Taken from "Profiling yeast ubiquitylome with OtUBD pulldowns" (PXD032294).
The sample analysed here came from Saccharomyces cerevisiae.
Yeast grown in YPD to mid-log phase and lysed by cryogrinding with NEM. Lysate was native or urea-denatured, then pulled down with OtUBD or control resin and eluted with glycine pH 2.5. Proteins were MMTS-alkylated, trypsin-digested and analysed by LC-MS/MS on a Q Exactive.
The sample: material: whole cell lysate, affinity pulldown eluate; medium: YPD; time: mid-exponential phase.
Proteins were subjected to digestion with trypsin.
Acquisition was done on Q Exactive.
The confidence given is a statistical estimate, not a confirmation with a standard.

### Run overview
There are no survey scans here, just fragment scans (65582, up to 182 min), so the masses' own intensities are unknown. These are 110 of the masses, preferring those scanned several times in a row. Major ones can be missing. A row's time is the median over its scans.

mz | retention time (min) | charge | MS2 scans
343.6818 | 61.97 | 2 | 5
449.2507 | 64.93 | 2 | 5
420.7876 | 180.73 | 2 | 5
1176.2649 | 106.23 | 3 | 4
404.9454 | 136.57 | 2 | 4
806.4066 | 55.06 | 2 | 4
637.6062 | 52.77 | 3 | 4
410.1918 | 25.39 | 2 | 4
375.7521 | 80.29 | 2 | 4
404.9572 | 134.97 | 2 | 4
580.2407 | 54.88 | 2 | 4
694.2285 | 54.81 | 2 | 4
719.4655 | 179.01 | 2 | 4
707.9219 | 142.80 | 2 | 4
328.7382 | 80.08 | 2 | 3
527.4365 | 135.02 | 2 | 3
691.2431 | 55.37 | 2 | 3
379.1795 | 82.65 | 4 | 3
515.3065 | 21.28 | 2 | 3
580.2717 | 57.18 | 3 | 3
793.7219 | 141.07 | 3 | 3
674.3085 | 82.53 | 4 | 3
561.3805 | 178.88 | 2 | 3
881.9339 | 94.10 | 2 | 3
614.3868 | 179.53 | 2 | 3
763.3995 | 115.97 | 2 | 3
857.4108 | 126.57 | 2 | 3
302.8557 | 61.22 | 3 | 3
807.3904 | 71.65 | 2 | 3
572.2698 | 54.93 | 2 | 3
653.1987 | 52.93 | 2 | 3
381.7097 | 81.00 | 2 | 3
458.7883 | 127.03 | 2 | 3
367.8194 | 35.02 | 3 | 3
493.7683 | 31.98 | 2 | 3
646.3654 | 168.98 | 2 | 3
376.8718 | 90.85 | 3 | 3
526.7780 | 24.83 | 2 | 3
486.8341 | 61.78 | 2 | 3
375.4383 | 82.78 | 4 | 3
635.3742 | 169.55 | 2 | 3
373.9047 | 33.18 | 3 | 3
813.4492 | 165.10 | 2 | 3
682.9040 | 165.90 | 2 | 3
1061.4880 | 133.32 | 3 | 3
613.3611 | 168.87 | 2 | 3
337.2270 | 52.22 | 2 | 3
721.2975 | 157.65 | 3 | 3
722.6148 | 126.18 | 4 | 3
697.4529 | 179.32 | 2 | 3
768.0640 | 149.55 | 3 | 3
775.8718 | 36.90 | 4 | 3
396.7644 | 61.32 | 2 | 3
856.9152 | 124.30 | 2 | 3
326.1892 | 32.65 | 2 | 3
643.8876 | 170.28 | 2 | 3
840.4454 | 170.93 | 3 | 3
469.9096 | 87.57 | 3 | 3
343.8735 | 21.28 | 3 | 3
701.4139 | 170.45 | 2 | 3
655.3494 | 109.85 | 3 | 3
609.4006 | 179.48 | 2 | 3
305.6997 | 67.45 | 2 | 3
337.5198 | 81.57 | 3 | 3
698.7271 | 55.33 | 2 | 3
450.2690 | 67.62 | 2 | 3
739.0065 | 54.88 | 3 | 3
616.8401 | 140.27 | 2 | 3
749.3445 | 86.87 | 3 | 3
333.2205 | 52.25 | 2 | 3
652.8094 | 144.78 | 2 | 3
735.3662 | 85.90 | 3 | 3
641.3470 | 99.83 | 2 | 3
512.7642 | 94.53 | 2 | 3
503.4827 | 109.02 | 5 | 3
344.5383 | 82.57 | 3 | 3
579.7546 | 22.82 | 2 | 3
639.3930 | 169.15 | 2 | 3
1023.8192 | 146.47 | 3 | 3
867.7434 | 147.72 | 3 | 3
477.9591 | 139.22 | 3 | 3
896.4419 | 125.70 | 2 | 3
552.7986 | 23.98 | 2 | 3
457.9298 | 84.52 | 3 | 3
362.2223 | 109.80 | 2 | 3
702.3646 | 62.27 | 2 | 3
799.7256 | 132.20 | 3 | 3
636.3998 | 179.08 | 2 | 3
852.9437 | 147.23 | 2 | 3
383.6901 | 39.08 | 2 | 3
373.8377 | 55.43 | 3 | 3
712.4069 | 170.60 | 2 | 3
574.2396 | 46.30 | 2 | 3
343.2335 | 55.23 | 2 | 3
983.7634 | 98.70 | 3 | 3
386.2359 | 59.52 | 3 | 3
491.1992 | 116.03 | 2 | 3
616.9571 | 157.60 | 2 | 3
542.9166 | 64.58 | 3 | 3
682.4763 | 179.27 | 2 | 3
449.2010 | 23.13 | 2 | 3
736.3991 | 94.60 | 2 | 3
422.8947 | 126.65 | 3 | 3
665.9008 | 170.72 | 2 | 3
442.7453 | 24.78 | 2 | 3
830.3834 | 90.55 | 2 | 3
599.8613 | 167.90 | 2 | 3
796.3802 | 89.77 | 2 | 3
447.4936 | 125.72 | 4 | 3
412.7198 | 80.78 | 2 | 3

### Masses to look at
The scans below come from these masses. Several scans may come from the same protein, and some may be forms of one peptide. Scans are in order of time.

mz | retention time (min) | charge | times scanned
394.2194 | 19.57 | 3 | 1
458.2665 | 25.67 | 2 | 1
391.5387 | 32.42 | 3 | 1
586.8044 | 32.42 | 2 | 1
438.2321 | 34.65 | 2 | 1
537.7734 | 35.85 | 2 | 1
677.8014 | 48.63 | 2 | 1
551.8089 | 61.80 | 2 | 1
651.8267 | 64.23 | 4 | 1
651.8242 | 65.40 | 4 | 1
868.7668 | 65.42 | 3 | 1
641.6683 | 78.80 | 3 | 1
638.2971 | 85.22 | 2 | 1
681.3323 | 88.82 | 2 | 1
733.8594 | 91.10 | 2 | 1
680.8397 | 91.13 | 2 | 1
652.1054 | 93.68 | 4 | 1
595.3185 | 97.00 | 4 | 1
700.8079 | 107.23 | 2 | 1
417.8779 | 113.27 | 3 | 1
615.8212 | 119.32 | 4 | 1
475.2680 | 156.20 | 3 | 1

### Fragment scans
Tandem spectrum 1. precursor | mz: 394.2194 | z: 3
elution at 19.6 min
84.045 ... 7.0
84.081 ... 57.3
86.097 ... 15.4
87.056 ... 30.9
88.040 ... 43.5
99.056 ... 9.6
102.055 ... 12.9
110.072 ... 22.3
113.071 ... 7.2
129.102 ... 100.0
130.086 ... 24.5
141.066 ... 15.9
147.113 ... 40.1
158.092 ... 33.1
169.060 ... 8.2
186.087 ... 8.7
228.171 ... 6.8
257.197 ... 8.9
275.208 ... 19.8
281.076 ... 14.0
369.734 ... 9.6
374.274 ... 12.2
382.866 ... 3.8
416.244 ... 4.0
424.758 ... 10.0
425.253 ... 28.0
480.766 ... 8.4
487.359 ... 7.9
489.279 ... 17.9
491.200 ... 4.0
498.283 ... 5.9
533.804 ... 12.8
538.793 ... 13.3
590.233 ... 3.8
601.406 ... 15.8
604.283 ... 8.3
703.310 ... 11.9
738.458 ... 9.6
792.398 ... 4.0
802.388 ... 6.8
Ions assigned:
- E-H2O immonium, 84.05
- K-NH3 immonium, 84.08
- L/I immonium, 86.10
- a1, 87.06
- E immonium, 102.06
- H immonium, 110.07
- y1-H2O, 129.10
- y1-NH3, 130.09
- y1, 147.11
- a2, 158.09
- b2-NH3, 169.06
- b2, 186.09
- int. VK, 228.17
- y2-H2O, 257.20
- y2, 275.21
- y6²⁺, 369.73
- y3, 374.27
- y7-NH3²⁺, 425.25
- y4, 487.36
- y8-H2O²⁺, 489.28
- y8²⁺, 498.28
- y9²⁺, 533.80
- y5, 601.41
- y6, 738.46
First choice: NAEQHNLVKK, 99%
From: Small ribosomal subunit protein uS10 (RPS20, P38701)

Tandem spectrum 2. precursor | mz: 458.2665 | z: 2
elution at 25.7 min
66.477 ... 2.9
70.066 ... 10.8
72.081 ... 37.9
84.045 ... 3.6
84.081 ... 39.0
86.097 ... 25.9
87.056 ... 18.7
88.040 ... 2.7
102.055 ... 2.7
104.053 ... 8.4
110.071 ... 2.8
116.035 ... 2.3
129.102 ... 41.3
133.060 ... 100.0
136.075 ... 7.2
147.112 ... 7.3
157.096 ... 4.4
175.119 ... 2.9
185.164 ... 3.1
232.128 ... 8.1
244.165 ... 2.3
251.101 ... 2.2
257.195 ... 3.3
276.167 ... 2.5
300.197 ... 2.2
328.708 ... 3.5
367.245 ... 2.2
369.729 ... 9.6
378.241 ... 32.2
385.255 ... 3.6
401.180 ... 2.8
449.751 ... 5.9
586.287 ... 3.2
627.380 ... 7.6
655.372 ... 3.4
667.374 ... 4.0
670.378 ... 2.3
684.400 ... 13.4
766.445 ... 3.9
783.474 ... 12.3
Ions assigned:
- V immonium, 72.08
- E-H2O immonium, 84.05
- K-NH3 immonium, 84.08
- L/I immonium, 86.10
- N immonium, 87.06
- E immonium, 102.06
- y1-NH3, 116.04
- int. GV-CO, 129.10
- y1, 133.06
- int. GV, 157.10
- y2, 232.13
- b2, 257.20
- b3-H2O, 367.25
- b3, 385.26
- precursor-NH3²⁺, 449.75
- b5, 627.38
- b6-NH3, 667.37
- b6, 684.40
- b7-NH3, 766.45
- b7, 783.47
First choice: KKQELGVN, 99%
From: Quinidine resistance protein 2 (QDR2, P40474)

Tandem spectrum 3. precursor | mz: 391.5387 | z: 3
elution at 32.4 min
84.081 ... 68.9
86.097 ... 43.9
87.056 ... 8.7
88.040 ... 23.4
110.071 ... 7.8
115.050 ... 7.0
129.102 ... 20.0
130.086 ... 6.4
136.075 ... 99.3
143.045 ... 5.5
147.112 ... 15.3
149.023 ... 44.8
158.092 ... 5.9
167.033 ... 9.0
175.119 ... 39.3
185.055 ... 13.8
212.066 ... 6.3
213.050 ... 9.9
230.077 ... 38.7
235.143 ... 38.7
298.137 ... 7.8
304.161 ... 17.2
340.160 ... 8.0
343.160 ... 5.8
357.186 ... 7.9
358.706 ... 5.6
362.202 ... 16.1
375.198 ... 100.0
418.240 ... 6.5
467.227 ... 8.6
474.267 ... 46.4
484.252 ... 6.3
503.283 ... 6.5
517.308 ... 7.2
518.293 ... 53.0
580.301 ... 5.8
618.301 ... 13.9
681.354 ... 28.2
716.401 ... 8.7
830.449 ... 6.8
Ions assigned:
- L/I immonium, 86.10
- N immonium, 87.06
- a1, 88.04
- y1-NH3, 158.09
- y1, 175.12
- b2-H2O, 212.07
- b2-NH3, 213.05
- b2, 230.08
- y2, 304.16
- b3, 343.16
- y3-H2O, 357.19
- y5²⁺, 358.71
- y3, 375.20
- y4, 474.27
- y5, 716.40
- y6, 830.45
First choice: DNINK[GG]VAER, 90%
From: Synaptobrevin homolog 2 (SNC2, P33328) (or a close relative)

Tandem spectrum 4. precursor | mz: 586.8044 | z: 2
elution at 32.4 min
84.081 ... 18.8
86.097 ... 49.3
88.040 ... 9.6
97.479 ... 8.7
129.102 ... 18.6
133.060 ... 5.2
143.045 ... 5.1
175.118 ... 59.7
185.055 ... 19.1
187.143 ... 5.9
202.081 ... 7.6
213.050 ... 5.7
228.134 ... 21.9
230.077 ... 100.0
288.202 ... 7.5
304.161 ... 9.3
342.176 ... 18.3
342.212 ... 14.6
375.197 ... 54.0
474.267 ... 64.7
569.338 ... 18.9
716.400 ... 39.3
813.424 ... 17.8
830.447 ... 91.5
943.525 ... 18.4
The same neutral mass as scan 3, at another charge and at about the same time. Shared peaks include that scan's b2, y1, y2, y3, y4, y5 and y6.
Ions assigned:
- L/I immonium, 86.10
- a1, 88.04
- y1, 175.12
- a2, 202.08
- b2-NH3, 213.05
- int. NI, 228.13
- b2, 230.08
- y2, 304.16
- int. NIN, 342.18
- int. K[GG]V, 342.21
- y3, 375.20
- y4, 474.27
- int. INK[GG]V, 569.34
- y5, 716.40
- y6-NH3, 813.42
- y6, 830.45
- y7, 943.53
First choice: DNINK[GG]VAER, 90%
From: Synaptobrevin homolog 2 (SNC2, P33328) (or a close relative)

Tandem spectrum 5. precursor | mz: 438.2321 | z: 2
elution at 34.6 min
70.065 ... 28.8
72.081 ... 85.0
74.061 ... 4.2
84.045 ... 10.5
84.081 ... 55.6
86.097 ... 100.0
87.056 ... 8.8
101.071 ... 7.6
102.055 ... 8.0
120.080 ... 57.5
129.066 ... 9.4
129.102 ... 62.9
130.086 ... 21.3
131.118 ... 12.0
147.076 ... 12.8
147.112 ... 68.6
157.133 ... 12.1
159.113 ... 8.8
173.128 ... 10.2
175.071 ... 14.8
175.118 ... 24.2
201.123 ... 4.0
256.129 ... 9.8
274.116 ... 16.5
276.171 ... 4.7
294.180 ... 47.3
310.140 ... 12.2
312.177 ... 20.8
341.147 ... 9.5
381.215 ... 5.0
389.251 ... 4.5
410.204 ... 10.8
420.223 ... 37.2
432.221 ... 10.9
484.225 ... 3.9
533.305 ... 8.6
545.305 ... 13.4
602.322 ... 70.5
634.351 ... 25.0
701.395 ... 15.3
Ions assigned:
- V immonium, 72.08
- E-H2O immonium, 84.05
- L/I immonium, 86.10
- Q immonium, 101.07
- E immonium, 102.06
- a2, 147.08
- b2, 175.07
- y1, 175.12
- b3-H2O, 256.13
- y3, 432.22
- y4, 545.31
- y5, 602.32
- y6, 701.40
First choice: SSVGLQER, 99%
From: Peroxisome biogenesis factor 10 (PEX10, Q05568)

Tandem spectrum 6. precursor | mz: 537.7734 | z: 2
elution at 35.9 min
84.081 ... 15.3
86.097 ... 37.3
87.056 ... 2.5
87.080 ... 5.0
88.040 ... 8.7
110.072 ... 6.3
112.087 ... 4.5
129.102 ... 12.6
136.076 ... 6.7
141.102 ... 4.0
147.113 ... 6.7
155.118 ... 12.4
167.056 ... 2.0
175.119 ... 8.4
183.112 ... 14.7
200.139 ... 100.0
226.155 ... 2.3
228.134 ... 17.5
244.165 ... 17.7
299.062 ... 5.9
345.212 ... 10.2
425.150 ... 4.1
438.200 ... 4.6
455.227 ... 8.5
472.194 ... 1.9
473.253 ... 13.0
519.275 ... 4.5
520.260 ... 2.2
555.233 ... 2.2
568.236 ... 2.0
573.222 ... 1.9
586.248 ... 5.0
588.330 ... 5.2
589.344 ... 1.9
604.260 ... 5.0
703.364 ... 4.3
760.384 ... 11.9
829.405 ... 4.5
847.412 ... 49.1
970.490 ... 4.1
Ions assigned:
- K-NH3 immonium, 84.08
- L/I immonium, 86.10
- a1, 87.06
- y1-H2O, 129.10
- y1, 147.11
- a2, 200.14
- y2-H2O, 226.16
- b2, 228.13
- y2, 244.17
- y3, 345.21
- y6, 588.33
- y7, 703.36
- y8, 760.38
- y9-H2O, 829.41
- y9, 847.41
First choice: NISGN[Deamidated]GSVTPK, 99%
From: Quinidine resistance protein 2 (QDR2, P40474)

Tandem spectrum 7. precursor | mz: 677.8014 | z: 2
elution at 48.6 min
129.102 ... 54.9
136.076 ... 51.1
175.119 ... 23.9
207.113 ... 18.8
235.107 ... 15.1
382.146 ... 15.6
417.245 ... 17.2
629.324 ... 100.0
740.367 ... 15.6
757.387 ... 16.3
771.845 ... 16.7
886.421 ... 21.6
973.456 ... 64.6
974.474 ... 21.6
Ions assigned:
- Y immonium, 136.08
- y1, 175.12
- a2, 207.11
- b2, 235.11
- b3, 382.15
- y3, 417.25
- y5, 629.32
- y6-NH3, 740.37
- y6, 757.39
- y7, 886.42
- y8, 973.46
First choice: YAM[Oxidation]SEQPDLER, 99%
From: G protein-coupled receptor GPR1 (GPR1, Q12361)

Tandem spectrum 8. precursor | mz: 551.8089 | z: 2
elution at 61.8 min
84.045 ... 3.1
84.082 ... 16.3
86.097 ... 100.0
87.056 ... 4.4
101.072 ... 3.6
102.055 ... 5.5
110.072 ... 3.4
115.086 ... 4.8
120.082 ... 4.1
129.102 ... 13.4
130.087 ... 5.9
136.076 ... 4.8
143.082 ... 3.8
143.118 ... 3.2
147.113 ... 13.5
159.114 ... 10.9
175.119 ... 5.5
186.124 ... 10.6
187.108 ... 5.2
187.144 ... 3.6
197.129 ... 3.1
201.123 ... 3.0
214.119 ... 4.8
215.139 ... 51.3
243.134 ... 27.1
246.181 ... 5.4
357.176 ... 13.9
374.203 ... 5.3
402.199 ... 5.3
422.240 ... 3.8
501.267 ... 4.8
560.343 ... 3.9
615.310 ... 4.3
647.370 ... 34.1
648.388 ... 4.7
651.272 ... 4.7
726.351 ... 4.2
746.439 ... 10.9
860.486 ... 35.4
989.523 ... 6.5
Ions assigned:
- E-H2O immonium, 84.05
- K-NH3 immonium, 84.08
- L/I immonium, 86.10
- N immonium, 87.06
- E immonium, 102.06
- y1-H2O, 129.10
- y1-NH3, 130.09
- y1, 147.11
- int. VS-CO, 159.11
- int. NV-CO, 186.12
- int. VS, 187.11
- int. NV, 214.12
- a2, 215.14
- b2, 243.13
- y2, 246.18
- b3, 357.18
- int. SSNI, 402.20
- y5, 560.34
- y6, 647.37
- y7, 746.44
- y8, 860.49
- y9, 989.52
First choice: LENVSSNIVK, 99%
From: Small ribosomal subunit protein uS10 (RPS20, P38701)

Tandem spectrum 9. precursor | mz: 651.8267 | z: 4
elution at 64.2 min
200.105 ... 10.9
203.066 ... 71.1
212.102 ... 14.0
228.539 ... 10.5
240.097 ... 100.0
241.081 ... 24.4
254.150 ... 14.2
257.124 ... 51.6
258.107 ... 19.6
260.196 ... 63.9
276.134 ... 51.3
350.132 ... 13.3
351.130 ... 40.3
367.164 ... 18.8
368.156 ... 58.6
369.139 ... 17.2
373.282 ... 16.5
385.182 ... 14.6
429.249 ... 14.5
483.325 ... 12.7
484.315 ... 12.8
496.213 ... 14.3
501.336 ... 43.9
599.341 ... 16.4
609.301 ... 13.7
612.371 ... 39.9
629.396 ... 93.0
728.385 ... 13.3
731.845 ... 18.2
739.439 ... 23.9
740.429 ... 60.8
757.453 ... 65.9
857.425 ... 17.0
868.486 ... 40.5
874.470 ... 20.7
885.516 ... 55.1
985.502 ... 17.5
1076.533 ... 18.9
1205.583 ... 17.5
Ions assigned:
- b2, 203.07
- int. EQ-H2O, 240.10
- int. QQ, 257.12
- int. EQ, 258.11
- y2, 260.20
- int. FQ, 276.13
- b3, 350.13
- y3, 373.28
- int. QQQ, 385.18
- y4-H2O, 483.33
- y4-NH3, 484.32
- y4, 501.34
- y5-NH3, 612.37
- y5, 629.40
- b11²⁺, 731.85
- y6-NH3, 740.43
- y6, 757.45
- y7-NH3, 868.49
- y7, 885.52
- b8, 1076.53
- b9, 1205.58
First choice: SDFQK[GG]EKVEEQEQQQQQIIK, 50%; SDFQKEK[GG]VEEQEQQQQQIIK, 35%
The doubt is over which residue is modified.
From: Small ribosomal subunit protein uS10 (RPS20, P38701)

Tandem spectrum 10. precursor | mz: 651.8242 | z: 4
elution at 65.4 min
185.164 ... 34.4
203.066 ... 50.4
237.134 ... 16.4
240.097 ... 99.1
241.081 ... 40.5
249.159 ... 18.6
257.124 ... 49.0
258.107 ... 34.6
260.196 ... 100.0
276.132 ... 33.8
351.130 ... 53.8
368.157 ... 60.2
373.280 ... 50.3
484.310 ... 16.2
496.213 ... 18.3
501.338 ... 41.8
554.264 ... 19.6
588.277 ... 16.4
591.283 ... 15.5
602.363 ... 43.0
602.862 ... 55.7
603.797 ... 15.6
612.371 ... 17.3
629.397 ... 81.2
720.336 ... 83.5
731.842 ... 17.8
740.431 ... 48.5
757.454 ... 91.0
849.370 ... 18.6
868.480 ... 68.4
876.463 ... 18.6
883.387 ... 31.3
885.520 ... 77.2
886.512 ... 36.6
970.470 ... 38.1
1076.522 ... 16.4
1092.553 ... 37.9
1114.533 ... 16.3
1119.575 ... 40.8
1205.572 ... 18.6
Ions assigned:
- b2, 203.07
- int. EQ-H2O, 240.10
- int. QQ, 257.12
- int. EQ, 258.11
- y2, 260.20
- int. FQ, 276.13
- y3, 373.28
- y4-NH3, 484.31
- y4, 501.34
- y5-NH3, 612.37
- y5, 629.40
- b11²⁺, 731.84
- y6-NH3, 740.43
- y6, 757.45
- b6, 849.37
- y7-NH3, 868.48
- y7, 885.52
- b8, 1076.52
- y17-NH3²⁺, 1119.58
- b9, 1205.57
First choice: SDFQK[Glutaryl]EKVEEQEQQQQQIIK, 55%; SDFQKEK[Glutaryl]VEEQEQQQQQIIK, 35%
The doubt is over which residue is modified.
From: Small ribosomal subunit protein uS10 (RPS20, P38701)

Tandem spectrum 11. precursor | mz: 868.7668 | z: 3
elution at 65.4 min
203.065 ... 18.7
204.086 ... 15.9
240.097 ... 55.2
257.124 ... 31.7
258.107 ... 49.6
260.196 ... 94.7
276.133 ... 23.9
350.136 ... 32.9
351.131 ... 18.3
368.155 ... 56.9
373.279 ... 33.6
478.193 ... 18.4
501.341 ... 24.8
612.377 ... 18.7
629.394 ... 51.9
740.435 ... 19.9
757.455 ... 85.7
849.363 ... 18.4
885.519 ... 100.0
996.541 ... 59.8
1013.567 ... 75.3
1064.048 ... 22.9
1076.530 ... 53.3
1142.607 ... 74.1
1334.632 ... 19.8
Ions assigned:
- b2, 203.07
- int. EQ-H2O, 240.10
- int. QQ, 257.12
- int. EQ, 258.11
- y2, 260.20
- int. FQ, 276.13
- b3, 350.14
- y3, 373.28
- b4, 478.19
- y4, 501.34
- y5-NH3, 612.38
- y5, 629.39
- y6-NH3, 740.44
- y6, 757.46
- b6, 849.36
- y7, 885.52
- y8-NH3, 996.54
- y8, 1013.57
- y16²⁺, 1064.05
- b8, 1076.53
- y9, 1142.61
- b10, 1334.63
First choice: SDFQK[GG]EKVEEQEQQQQQIIK, 70%; SDFQKEK[GG]VEEQEQQQQQIIK, 20%
The doubt is over which residue is modified.
From: Small ribosomal subunit protein uS10 (RPS20, P38701)

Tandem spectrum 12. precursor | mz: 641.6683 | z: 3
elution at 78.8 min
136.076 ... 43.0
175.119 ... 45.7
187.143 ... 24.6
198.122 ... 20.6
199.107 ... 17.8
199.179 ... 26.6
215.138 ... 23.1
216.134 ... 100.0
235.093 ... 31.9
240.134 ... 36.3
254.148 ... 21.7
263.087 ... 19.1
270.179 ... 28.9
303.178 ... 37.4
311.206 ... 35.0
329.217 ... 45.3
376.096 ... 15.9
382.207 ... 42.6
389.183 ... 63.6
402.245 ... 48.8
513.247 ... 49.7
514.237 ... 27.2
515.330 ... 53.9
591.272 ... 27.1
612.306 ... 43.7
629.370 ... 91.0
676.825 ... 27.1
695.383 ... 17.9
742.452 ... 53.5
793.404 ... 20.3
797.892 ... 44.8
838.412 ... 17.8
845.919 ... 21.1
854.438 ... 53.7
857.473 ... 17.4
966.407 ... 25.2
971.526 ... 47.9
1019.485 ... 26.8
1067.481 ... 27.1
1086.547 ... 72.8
Ions assigned:
- y1, 175.12
- b2-H2O, 198.12
- b2-NH3, 199.11
- b2, 216.13
- y2, 303.18
- b3-H2O, 311.21
- b3, 329.22
- y3, 402.25
- y4, 515.33
- b10²⁺, 591.27
- y10²⁺, 612.31
- y5, 629.37
- y11²⁺, 676.83
- y6, 742.45
- y13²⁺, 797.89
- y14-NH3²⁺, 845.92
- y14²⁺, 854.44
- y7, 857.47
- y8, 971.53
- y9, 1086.55
First choice: SKLLEEHDNDLNLVQR, 99%
From: Quinidine resistance protein 2 (QDR2, P40474)

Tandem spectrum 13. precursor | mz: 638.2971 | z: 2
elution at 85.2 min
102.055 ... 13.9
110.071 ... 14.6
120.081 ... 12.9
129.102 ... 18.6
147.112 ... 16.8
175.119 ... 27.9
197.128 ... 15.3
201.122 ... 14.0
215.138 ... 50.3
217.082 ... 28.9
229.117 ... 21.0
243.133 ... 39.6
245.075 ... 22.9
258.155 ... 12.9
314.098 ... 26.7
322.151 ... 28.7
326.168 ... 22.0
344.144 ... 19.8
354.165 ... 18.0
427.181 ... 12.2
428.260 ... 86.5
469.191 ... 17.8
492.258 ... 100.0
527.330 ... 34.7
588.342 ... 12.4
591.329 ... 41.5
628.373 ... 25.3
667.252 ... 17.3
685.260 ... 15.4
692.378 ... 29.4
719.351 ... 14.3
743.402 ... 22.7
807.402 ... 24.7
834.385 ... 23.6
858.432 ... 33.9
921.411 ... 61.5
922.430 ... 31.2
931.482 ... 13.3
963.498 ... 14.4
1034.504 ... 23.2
Ions assigned:
- E immonium, 102.06
- y1, 175.12
- y2-CH4SO, 258.16
- y2, 322.15
- a3, 326.17
- int. IDD, 344.14
- b3, 354.17
- y4-CH4SO, 428.26
- b4, 469.19
- y4, 492.26
- y5-CH4SO, 527.33
- y5, 591.33
- y6-CH4SO, 628.37
- b6-H2O, 667.25
- b6, 685.26
- y6, 692.38
- y7-CH4SO, 743.40
- y7, 807.40
- y8-CH4SO, 858.43
- y8, 922.43
First choice: [Gln->pyro-Glu]-QEIDDTVGIM[Oxidation]R, 99%
From: Synaptobrevin homolog 2 (SNC2, P33328)

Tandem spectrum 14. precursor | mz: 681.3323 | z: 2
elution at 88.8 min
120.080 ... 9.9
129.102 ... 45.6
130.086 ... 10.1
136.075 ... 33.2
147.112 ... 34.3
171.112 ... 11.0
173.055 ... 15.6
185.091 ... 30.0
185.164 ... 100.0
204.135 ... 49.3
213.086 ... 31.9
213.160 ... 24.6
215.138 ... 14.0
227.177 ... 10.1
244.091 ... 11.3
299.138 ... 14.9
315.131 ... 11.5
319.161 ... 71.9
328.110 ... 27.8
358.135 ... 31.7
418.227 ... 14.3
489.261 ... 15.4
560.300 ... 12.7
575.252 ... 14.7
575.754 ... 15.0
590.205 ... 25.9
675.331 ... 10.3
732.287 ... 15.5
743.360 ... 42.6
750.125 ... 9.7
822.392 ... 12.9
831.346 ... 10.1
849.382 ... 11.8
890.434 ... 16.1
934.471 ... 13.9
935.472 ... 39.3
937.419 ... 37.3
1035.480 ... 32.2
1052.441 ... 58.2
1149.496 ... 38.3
Ions assigned:
- F immonium, 120.08
- y1-H2O, 129.10
- y1-NH3, 130.09
- y1, 147.11
- int. AV, 171.11
- int. N[Deamidated]G, 173.06
- int. PD-CO, 185.09
- a2, 185.16
- y2, 204.14
- int. PD, 213.09
- b2, 213.16
- y3, 319.16
- int. PDD, 328.11
- y4, 418.23
- y5, 489.26
- y6, 560.30
- y11²⁺, 575.25
- y11²⁺ iso1, 575.75
- int. PDDFD, 590.21
- y7, 675.33
- y8, 822.39
- y9, 937.42
- y10, 1052.44
- y11, 1149.50
First choice: VIPDDFDAAVN[Deamidated]GK, 99%
From: Eukaryotic translation initiation factor 2 subunit beta (SUI3, P09064)

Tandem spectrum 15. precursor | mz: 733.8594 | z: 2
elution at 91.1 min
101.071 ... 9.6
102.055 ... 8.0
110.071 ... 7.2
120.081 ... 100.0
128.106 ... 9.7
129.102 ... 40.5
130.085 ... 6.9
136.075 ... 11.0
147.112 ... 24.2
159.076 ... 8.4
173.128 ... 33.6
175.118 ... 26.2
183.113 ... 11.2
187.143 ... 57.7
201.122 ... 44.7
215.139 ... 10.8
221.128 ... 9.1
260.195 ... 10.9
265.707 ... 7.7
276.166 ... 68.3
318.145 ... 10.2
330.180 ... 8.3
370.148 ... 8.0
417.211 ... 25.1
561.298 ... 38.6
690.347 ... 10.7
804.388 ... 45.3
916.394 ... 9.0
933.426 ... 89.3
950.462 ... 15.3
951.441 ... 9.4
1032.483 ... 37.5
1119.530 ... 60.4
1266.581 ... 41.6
Ions assigned:
- E immonium, 102.06
- F immonium, 120.08
- a2, 173.13
- y1, 175.12
- b2-H2O, 183.11
- b2, 201.12
- y2, 276.17
- b3-H2O, 330.18
- b4-H2O, 417.21
- y5, 561.30
- y6, 690.35
- y7, 804.39
- y8-NH3, 916.39
- y8, 933.43
- y9, 1032.48
- y10, 1119.53
- y11, 1266.58
First choice: VTFSVENEGLDTR, 99%
From: G protein-coupled receptor GPR1 (GPR1, Q12361)

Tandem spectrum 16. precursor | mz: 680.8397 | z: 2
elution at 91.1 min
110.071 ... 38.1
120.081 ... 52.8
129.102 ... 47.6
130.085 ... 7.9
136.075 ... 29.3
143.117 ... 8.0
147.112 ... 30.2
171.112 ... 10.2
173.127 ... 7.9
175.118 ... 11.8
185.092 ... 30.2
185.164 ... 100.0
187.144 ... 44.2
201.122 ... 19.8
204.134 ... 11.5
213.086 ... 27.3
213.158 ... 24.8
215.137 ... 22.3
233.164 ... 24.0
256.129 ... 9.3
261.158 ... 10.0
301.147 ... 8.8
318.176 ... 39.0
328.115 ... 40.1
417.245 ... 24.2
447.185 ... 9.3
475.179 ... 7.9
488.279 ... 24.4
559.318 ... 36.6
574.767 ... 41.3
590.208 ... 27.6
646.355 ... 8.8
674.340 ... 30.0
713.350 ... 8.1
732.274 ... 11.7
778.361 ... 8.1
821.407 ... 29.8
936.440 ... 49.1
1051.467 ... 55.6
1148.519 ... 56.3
Against scan 14, the neutral mass is about 0.99 Da lighter. Recurring here: scan 14's b2, y1 and y2. Shifted by that mass: scan 14's y3 to 318.18, y4 to 417.25, y5 to 488.28, y6 to 559.32, y7 to 674.34.
Ions assigned:
- F immonium, 120.08
- y1-H2O, 129.10
- y1-NH3, 130.09
- int. AV-CO, 143.12
- y1, 147.11
- int. AV, 171.11
- int. PD-CO, 185.09
- a2, 185.16
- y2, 204.13
- int. PD, 213.09
- b2, 213.16
- y3-NH3, 301.15
- y3, 318.18
- int. PDD, 328.12
- y4, 417.25
- int. PDDF, 475.18
- y5, 488.28
- y6, 559.32
- y11²⁺, 574.77
- int. PDDFD, 590.21
- y7, 674.34
- y8, 821.41
- y9, 936.44
- y10, 1051.47
- y11, 1148.52
First choice: VIPDDFDAAVNGK, 99%
From: Eukaryotic translation initiation factor 2 subunit beta (SUI3, P09064)

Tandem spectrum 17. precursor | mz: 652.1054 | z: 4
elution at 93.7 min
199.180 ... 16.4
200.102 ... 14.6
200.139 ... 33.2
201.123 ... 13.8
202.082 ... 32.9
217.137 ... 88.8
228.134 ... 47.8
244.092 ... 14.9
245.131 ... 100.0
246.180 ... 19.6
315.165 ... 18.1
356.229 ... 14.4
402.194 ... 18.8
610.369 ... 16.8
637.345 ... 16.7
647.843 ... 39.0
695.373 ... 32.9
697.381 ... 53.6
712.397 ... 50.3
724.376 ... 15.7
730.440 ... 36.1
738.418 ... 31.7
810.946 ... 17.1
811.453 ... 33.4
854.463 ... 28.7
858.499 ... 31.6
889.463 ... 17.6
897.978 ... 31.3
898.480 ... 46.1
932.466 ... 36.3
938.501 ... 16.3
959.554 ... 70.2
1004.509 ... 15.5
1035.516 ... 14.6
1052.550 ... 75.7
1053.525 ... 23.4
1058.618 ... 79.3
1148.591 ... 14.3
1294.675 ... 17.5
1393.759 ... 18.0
Ions assigned:
- int. NI-CO, 200.14
- int. SN, 202.08
- int. NI, 228.13
- int. EN, 244.09
- y2, 246.18
- int. SNI, 315.17
- b3, 356.23
- y5, 610.37
- y10²⁺, 647.84
- b6-NH3, 695.37
- y11²⁺, 697.38
- b6, 712.40
- y6, 738.42
- y13²⁺, 810.95
- b7, 811.45
- y14²⁺, 854.46
- y15-NH3²⁺, 889.46
- y15²⁺, 897.98
- y15²⁺ iso1, 898.48
- y8, 938.50
- y17²⁺, 1004.51
- y9-NH3, 1035.52
- y9, 1052.55
- y10, 1294.68
- y11, 1393.76
First choice: VKQLENVSSNIVK[Glutaryl]NAEQHNLVK, 90%
From: Small ribosomal subunit protein uS10 (RPS20, P38701)

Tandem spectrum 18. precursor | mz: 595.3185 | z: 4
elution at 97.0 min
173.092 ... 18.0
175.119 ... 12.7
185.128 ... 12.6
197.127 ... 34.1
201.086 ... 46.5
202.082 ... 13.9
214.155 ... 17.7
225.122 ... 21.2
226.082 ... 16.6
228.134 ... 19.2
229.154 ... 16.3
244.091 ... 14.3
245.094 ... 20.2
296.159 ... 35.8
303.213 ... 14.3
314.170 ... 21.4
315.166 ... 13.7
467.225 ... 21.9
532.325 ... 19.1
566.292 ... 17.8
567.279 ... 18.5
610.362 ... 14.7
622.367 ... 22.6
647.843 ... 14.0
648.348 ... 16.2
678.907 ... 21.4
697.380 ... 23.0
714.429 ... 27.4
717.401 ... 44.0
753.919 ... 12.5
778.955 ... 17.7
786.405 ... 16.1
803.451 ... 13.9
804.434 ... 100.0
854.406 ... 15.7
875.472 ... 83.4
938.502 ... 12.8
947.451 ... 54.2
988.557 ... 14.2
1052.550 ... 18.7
Ions assigned:
- a2, 214.16
- b2-NH3, 225.12
- y2-NH3, 229.15
- int. SNI, 315.17
- b4-H2O, 467.23
- b5-H2O, 566.29
- b5-NH3, 567.28
- y5, 610.36
- y10²⁺, 647.84
- y10²⁺ iso1, 648.35
- y11²⁺, 697.38
- y12²⁺, 753.92
- b8-H2O, 854.41
- y8, 938.50
- y9, 1052.55
First choice: QLENVSSNIVK[GG]NAEQHNLVK, 40%
From: Small ribosomal subunit protein uS10 (RPS20, P38701), if the peptide is right

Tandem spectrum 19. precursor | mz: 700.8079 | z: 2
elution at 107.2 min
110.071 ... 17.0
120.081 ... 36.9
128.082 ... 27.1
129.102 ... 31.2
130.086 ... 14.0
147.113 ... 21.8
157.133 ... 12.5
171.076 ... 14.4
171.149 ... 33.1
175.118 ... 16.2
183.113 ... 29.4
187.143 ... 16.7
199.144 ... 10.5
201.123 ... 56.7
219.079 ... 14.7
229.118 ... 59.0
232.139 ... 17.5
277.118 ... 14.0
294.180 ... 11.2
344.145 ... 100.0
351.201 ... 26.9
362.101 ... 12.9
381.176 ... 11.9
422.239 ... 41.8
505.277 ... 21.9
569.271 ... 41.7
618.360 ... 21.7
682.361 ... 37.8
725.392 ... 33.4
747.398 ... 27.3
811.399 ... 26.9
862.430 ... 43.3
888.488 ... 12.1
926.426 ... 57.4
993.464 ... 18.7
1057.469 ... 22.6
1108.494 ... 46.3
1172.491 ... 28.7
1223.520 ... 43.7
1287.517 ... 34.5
Ions assigned:
- F immonium, 120.08
- y1-H2O, 129.10
- y1-NH3, 130.09
- y1, 147.11
- a2, 201.12
- int. M[Oxidation]A, 219.08
- b2, 229.12
- y2, 294.18
- b3, 344.15
- y3, 351.20
- int. DDM, 362.10
- y4, 422.24
- y5-CH4SO, 505.28
- y5, 569.27
- y6-CH4SO, 618.36
- y6, 682.36
- y7-CH4SO, 747.40
- y7, 811.40
- y8-CH4SO, 862.43
- y8, 926.43
- y9-CH4SO, 993.46
- y9, 1057.47
- y10-CH4SO, 1108.49
- y10, 1172.49
- y11-CH4SO, 1223.52
- y11, 1287.52
First choice: IDDMDELM[Oxidation]AGFK, 99%
From: Asparagine--tRNA ligase, cytoplasmic (DED81, P38707)

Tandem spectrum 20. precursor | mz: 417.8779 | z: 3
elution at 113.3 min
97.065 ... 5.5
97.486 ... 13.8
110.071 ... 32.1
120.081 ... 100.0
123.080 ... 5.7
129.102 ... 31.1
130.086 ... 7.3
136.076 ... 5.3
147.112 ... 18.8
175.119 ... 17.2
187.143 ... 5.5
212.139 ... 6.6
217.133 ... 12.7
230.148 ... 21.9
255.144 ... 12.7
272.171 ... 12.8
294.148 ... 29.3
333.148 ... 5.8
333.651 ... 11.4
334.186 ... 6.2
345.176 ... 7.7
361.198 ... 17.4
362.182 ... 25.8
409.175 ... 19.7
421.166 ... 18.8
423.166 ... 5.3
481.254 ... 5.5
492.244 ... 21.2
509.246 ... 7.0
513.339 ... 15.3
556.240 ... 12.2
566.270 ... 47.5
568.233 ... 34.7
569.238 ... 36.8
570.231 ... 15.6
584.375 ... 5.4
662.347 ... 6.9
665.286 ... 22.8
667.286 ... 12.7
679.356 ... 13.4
Ions assigned: nothing assigned
First choice: unidentified

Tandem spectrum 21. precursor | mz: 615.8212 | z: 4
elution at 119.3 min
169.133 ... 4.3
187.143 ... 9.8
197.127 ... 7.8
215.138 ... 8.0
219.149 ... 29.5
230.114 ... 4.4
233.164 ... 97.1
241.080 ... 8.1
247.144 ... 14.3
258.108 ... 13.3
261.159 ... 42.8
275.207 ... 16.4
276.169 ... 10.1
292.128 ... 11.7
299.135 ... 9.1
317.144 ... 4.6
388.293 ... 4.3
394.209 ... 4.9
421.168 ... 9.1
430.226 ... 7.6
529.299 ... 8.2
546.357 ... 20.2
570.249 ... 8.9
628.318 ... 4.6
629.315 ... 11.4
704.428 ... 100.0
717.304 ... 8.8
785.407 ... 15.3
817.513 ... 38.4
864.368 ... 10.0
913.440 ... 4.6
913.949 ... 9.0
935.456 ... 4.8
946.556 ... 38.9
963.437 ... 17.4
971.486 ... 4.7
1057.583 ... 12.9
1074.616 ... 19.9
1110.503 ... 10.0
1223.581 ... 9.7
Ions assigned:
- int. FV-CO, 219.15
- int. ASA, 230.11
- a2, 233.16
- int. FV, 247.14
- int. QE, 258.11
- b2, 261.16
- y2, 275.21
- int. FK, 276.17
- int. YQ, 292.13
- int. SASA, 317.14
- y3, 388.29
- int. FVF, 394.21
- int. EYQ, 421.17
- y10-NH3²⁺, 529.30
- y5, 546.36
- y7, 704.43
- y8, 817.51
- y16²⁺, 913.44
- y16²⁺ iso1, 913.95
- y9, 946.56
- y10-NH3, 1057.58
- y10, 1074.62
- b10, 1223.58
First choice: LFVFKTEDNEYQEISASALKK, 99%
From: Asparagine--tRNA ligase, cytoplasmic (DED81, P38707)

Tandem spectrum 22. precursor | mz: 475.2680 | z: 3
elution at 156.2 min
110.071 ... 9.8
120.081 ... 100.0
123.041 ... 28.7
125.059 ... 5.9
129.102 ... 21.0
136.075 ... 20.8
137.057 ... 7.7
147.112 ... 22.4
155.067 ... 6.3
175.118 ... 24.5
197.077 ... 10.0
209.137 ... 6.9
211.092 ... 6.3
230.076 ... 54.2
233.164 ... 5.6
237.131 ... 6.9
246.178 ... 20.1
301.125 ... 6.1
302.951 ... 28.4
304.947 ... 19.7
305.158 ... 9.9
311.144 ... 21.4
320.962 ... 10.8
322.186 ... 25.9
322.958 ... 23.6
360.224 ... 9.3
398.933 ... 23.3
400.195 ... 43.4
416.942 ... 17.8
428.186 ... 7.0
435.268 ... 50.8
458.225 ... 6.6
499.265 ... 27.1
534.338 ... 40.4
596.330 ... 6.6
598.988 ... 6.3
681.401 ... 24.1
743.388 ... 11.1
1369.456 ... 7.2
Ions assigned:
- H immonium, 110.07
- F immonium, 120.08
- Y immonium, 136.08
- y1, 175.12
- int. HV-CO, 209.14
- int. HV, 237.13
- y2-NH3, 305.16
- y2, 322.19
- int. FVI, 360.22
- b3, 400.20
- y3, 435.27
- b4, 499.27
- y4, 534.34
- y5, 681.40
- b6, 743.39
First choice: VYHVPFFVIFR, 99%
From: Phosphatidylinositol N-acetylglucosaminyltransferase GPI3 subunit (SPT14, P32363)

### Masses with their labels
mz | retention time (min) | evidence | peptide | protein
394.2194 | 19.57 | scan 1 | NAEQHNLVKK | RPS20
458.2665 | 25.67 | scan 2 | KKQELGVN | QDR2
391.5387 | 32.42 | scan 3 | DNINK[GG]VAER | SNC2 (or a close relative)
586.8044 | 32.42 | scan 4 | DNINK[GG]VAER | SNC2 (or a close relative)
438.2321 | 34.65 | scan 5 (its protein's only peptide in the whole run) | SSVGLQER | PEX10 (rests on one peptide)
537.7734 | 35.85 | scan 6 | NISGN[Deamidated]GSVTPK | QDR2
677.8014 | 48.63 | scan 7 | YAM[Oxidation]SEQPDLER | GPR1
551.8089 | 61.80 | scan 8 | LENVSSNIVK | RPS20
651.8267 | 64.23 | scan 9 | SDFQK[GG]EKVEEQEQQQQQIIK (site uncertain) | RPS20
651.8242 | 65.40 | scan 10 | SDFQK[Glutaryl]EKVEEQEQQQQQIIK (site uncertain) | RPS20
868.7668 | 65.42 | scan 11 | SDFQK[GG]EKVEEQEQQQQQIIK (site uncertain) | RPS20
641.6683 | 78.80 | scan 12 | SKLLEEHDNDLNLVQR | QDR2
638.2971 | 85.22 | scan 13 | [Gln->pyro-Glu]-QEIDDTVGIM[Oxidation]R | SNC2
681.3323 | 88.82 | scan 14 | VIPDDFDAAVN[Deamidated]GK | SUI3
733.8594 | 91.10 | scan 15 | VTFSVENEGLDTR | GPR1
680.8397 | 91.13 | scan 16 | VIPDDFDAAVNGK | SUI3
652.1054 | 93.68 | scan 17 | VKQLENVSSNIVK[Glutaryl]NAEQHNLVK | RPS20
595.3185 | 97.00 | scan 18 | QLENVSSNIVK[GG]NAEQHNLVK (only a guess) | RPS20, if the peptide is right
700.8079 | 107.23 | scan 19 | IDDMDELM[Oxidation]AGFK | DED81
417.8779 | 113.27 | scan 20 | unassigned | -
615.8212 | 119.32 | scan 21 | LFVFKTEDNEYQEISASALKK | DED81
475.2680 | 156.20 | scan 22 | VYHVPFFVIFR | SPT14

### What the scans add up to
- Scans 1, 8, 9, 10, 11 and 17: 4 peptides of Small ribosomal subunit protein uS10 (RPS20, P38701). These scans cover residues 2-21 and 31-53 of its 121 residues. Scan 18 may belong here too.
- Scans 2, 6 and 12: 3 peptides of Quinidine resistance protein 2 (QDR2, P40474). These scans cover residues 243-253, 379-394 and 535-542 of its 542 residues.
- Scans 3, 4 and 13: 2 peptides of Synaptobrevin homolog 2 (SNC2, P33328). These scans cover residues 33-52 of its 115 residues. 1 of the peptides could also come from a close relative.
- Scans 7 and 15: 2 peptides of G protein-coupled receptor GPR1 (GPR1, Q12361). These scans cover residues 399-409 and 435-447 of its 961 residues.
- Scans 19 and 21: 2 peptides of Asparagine--tRNA ligase, cytoplasmic (DED81, P38707). These scans cover residues 46-66 and 485-496 of its 554 residues.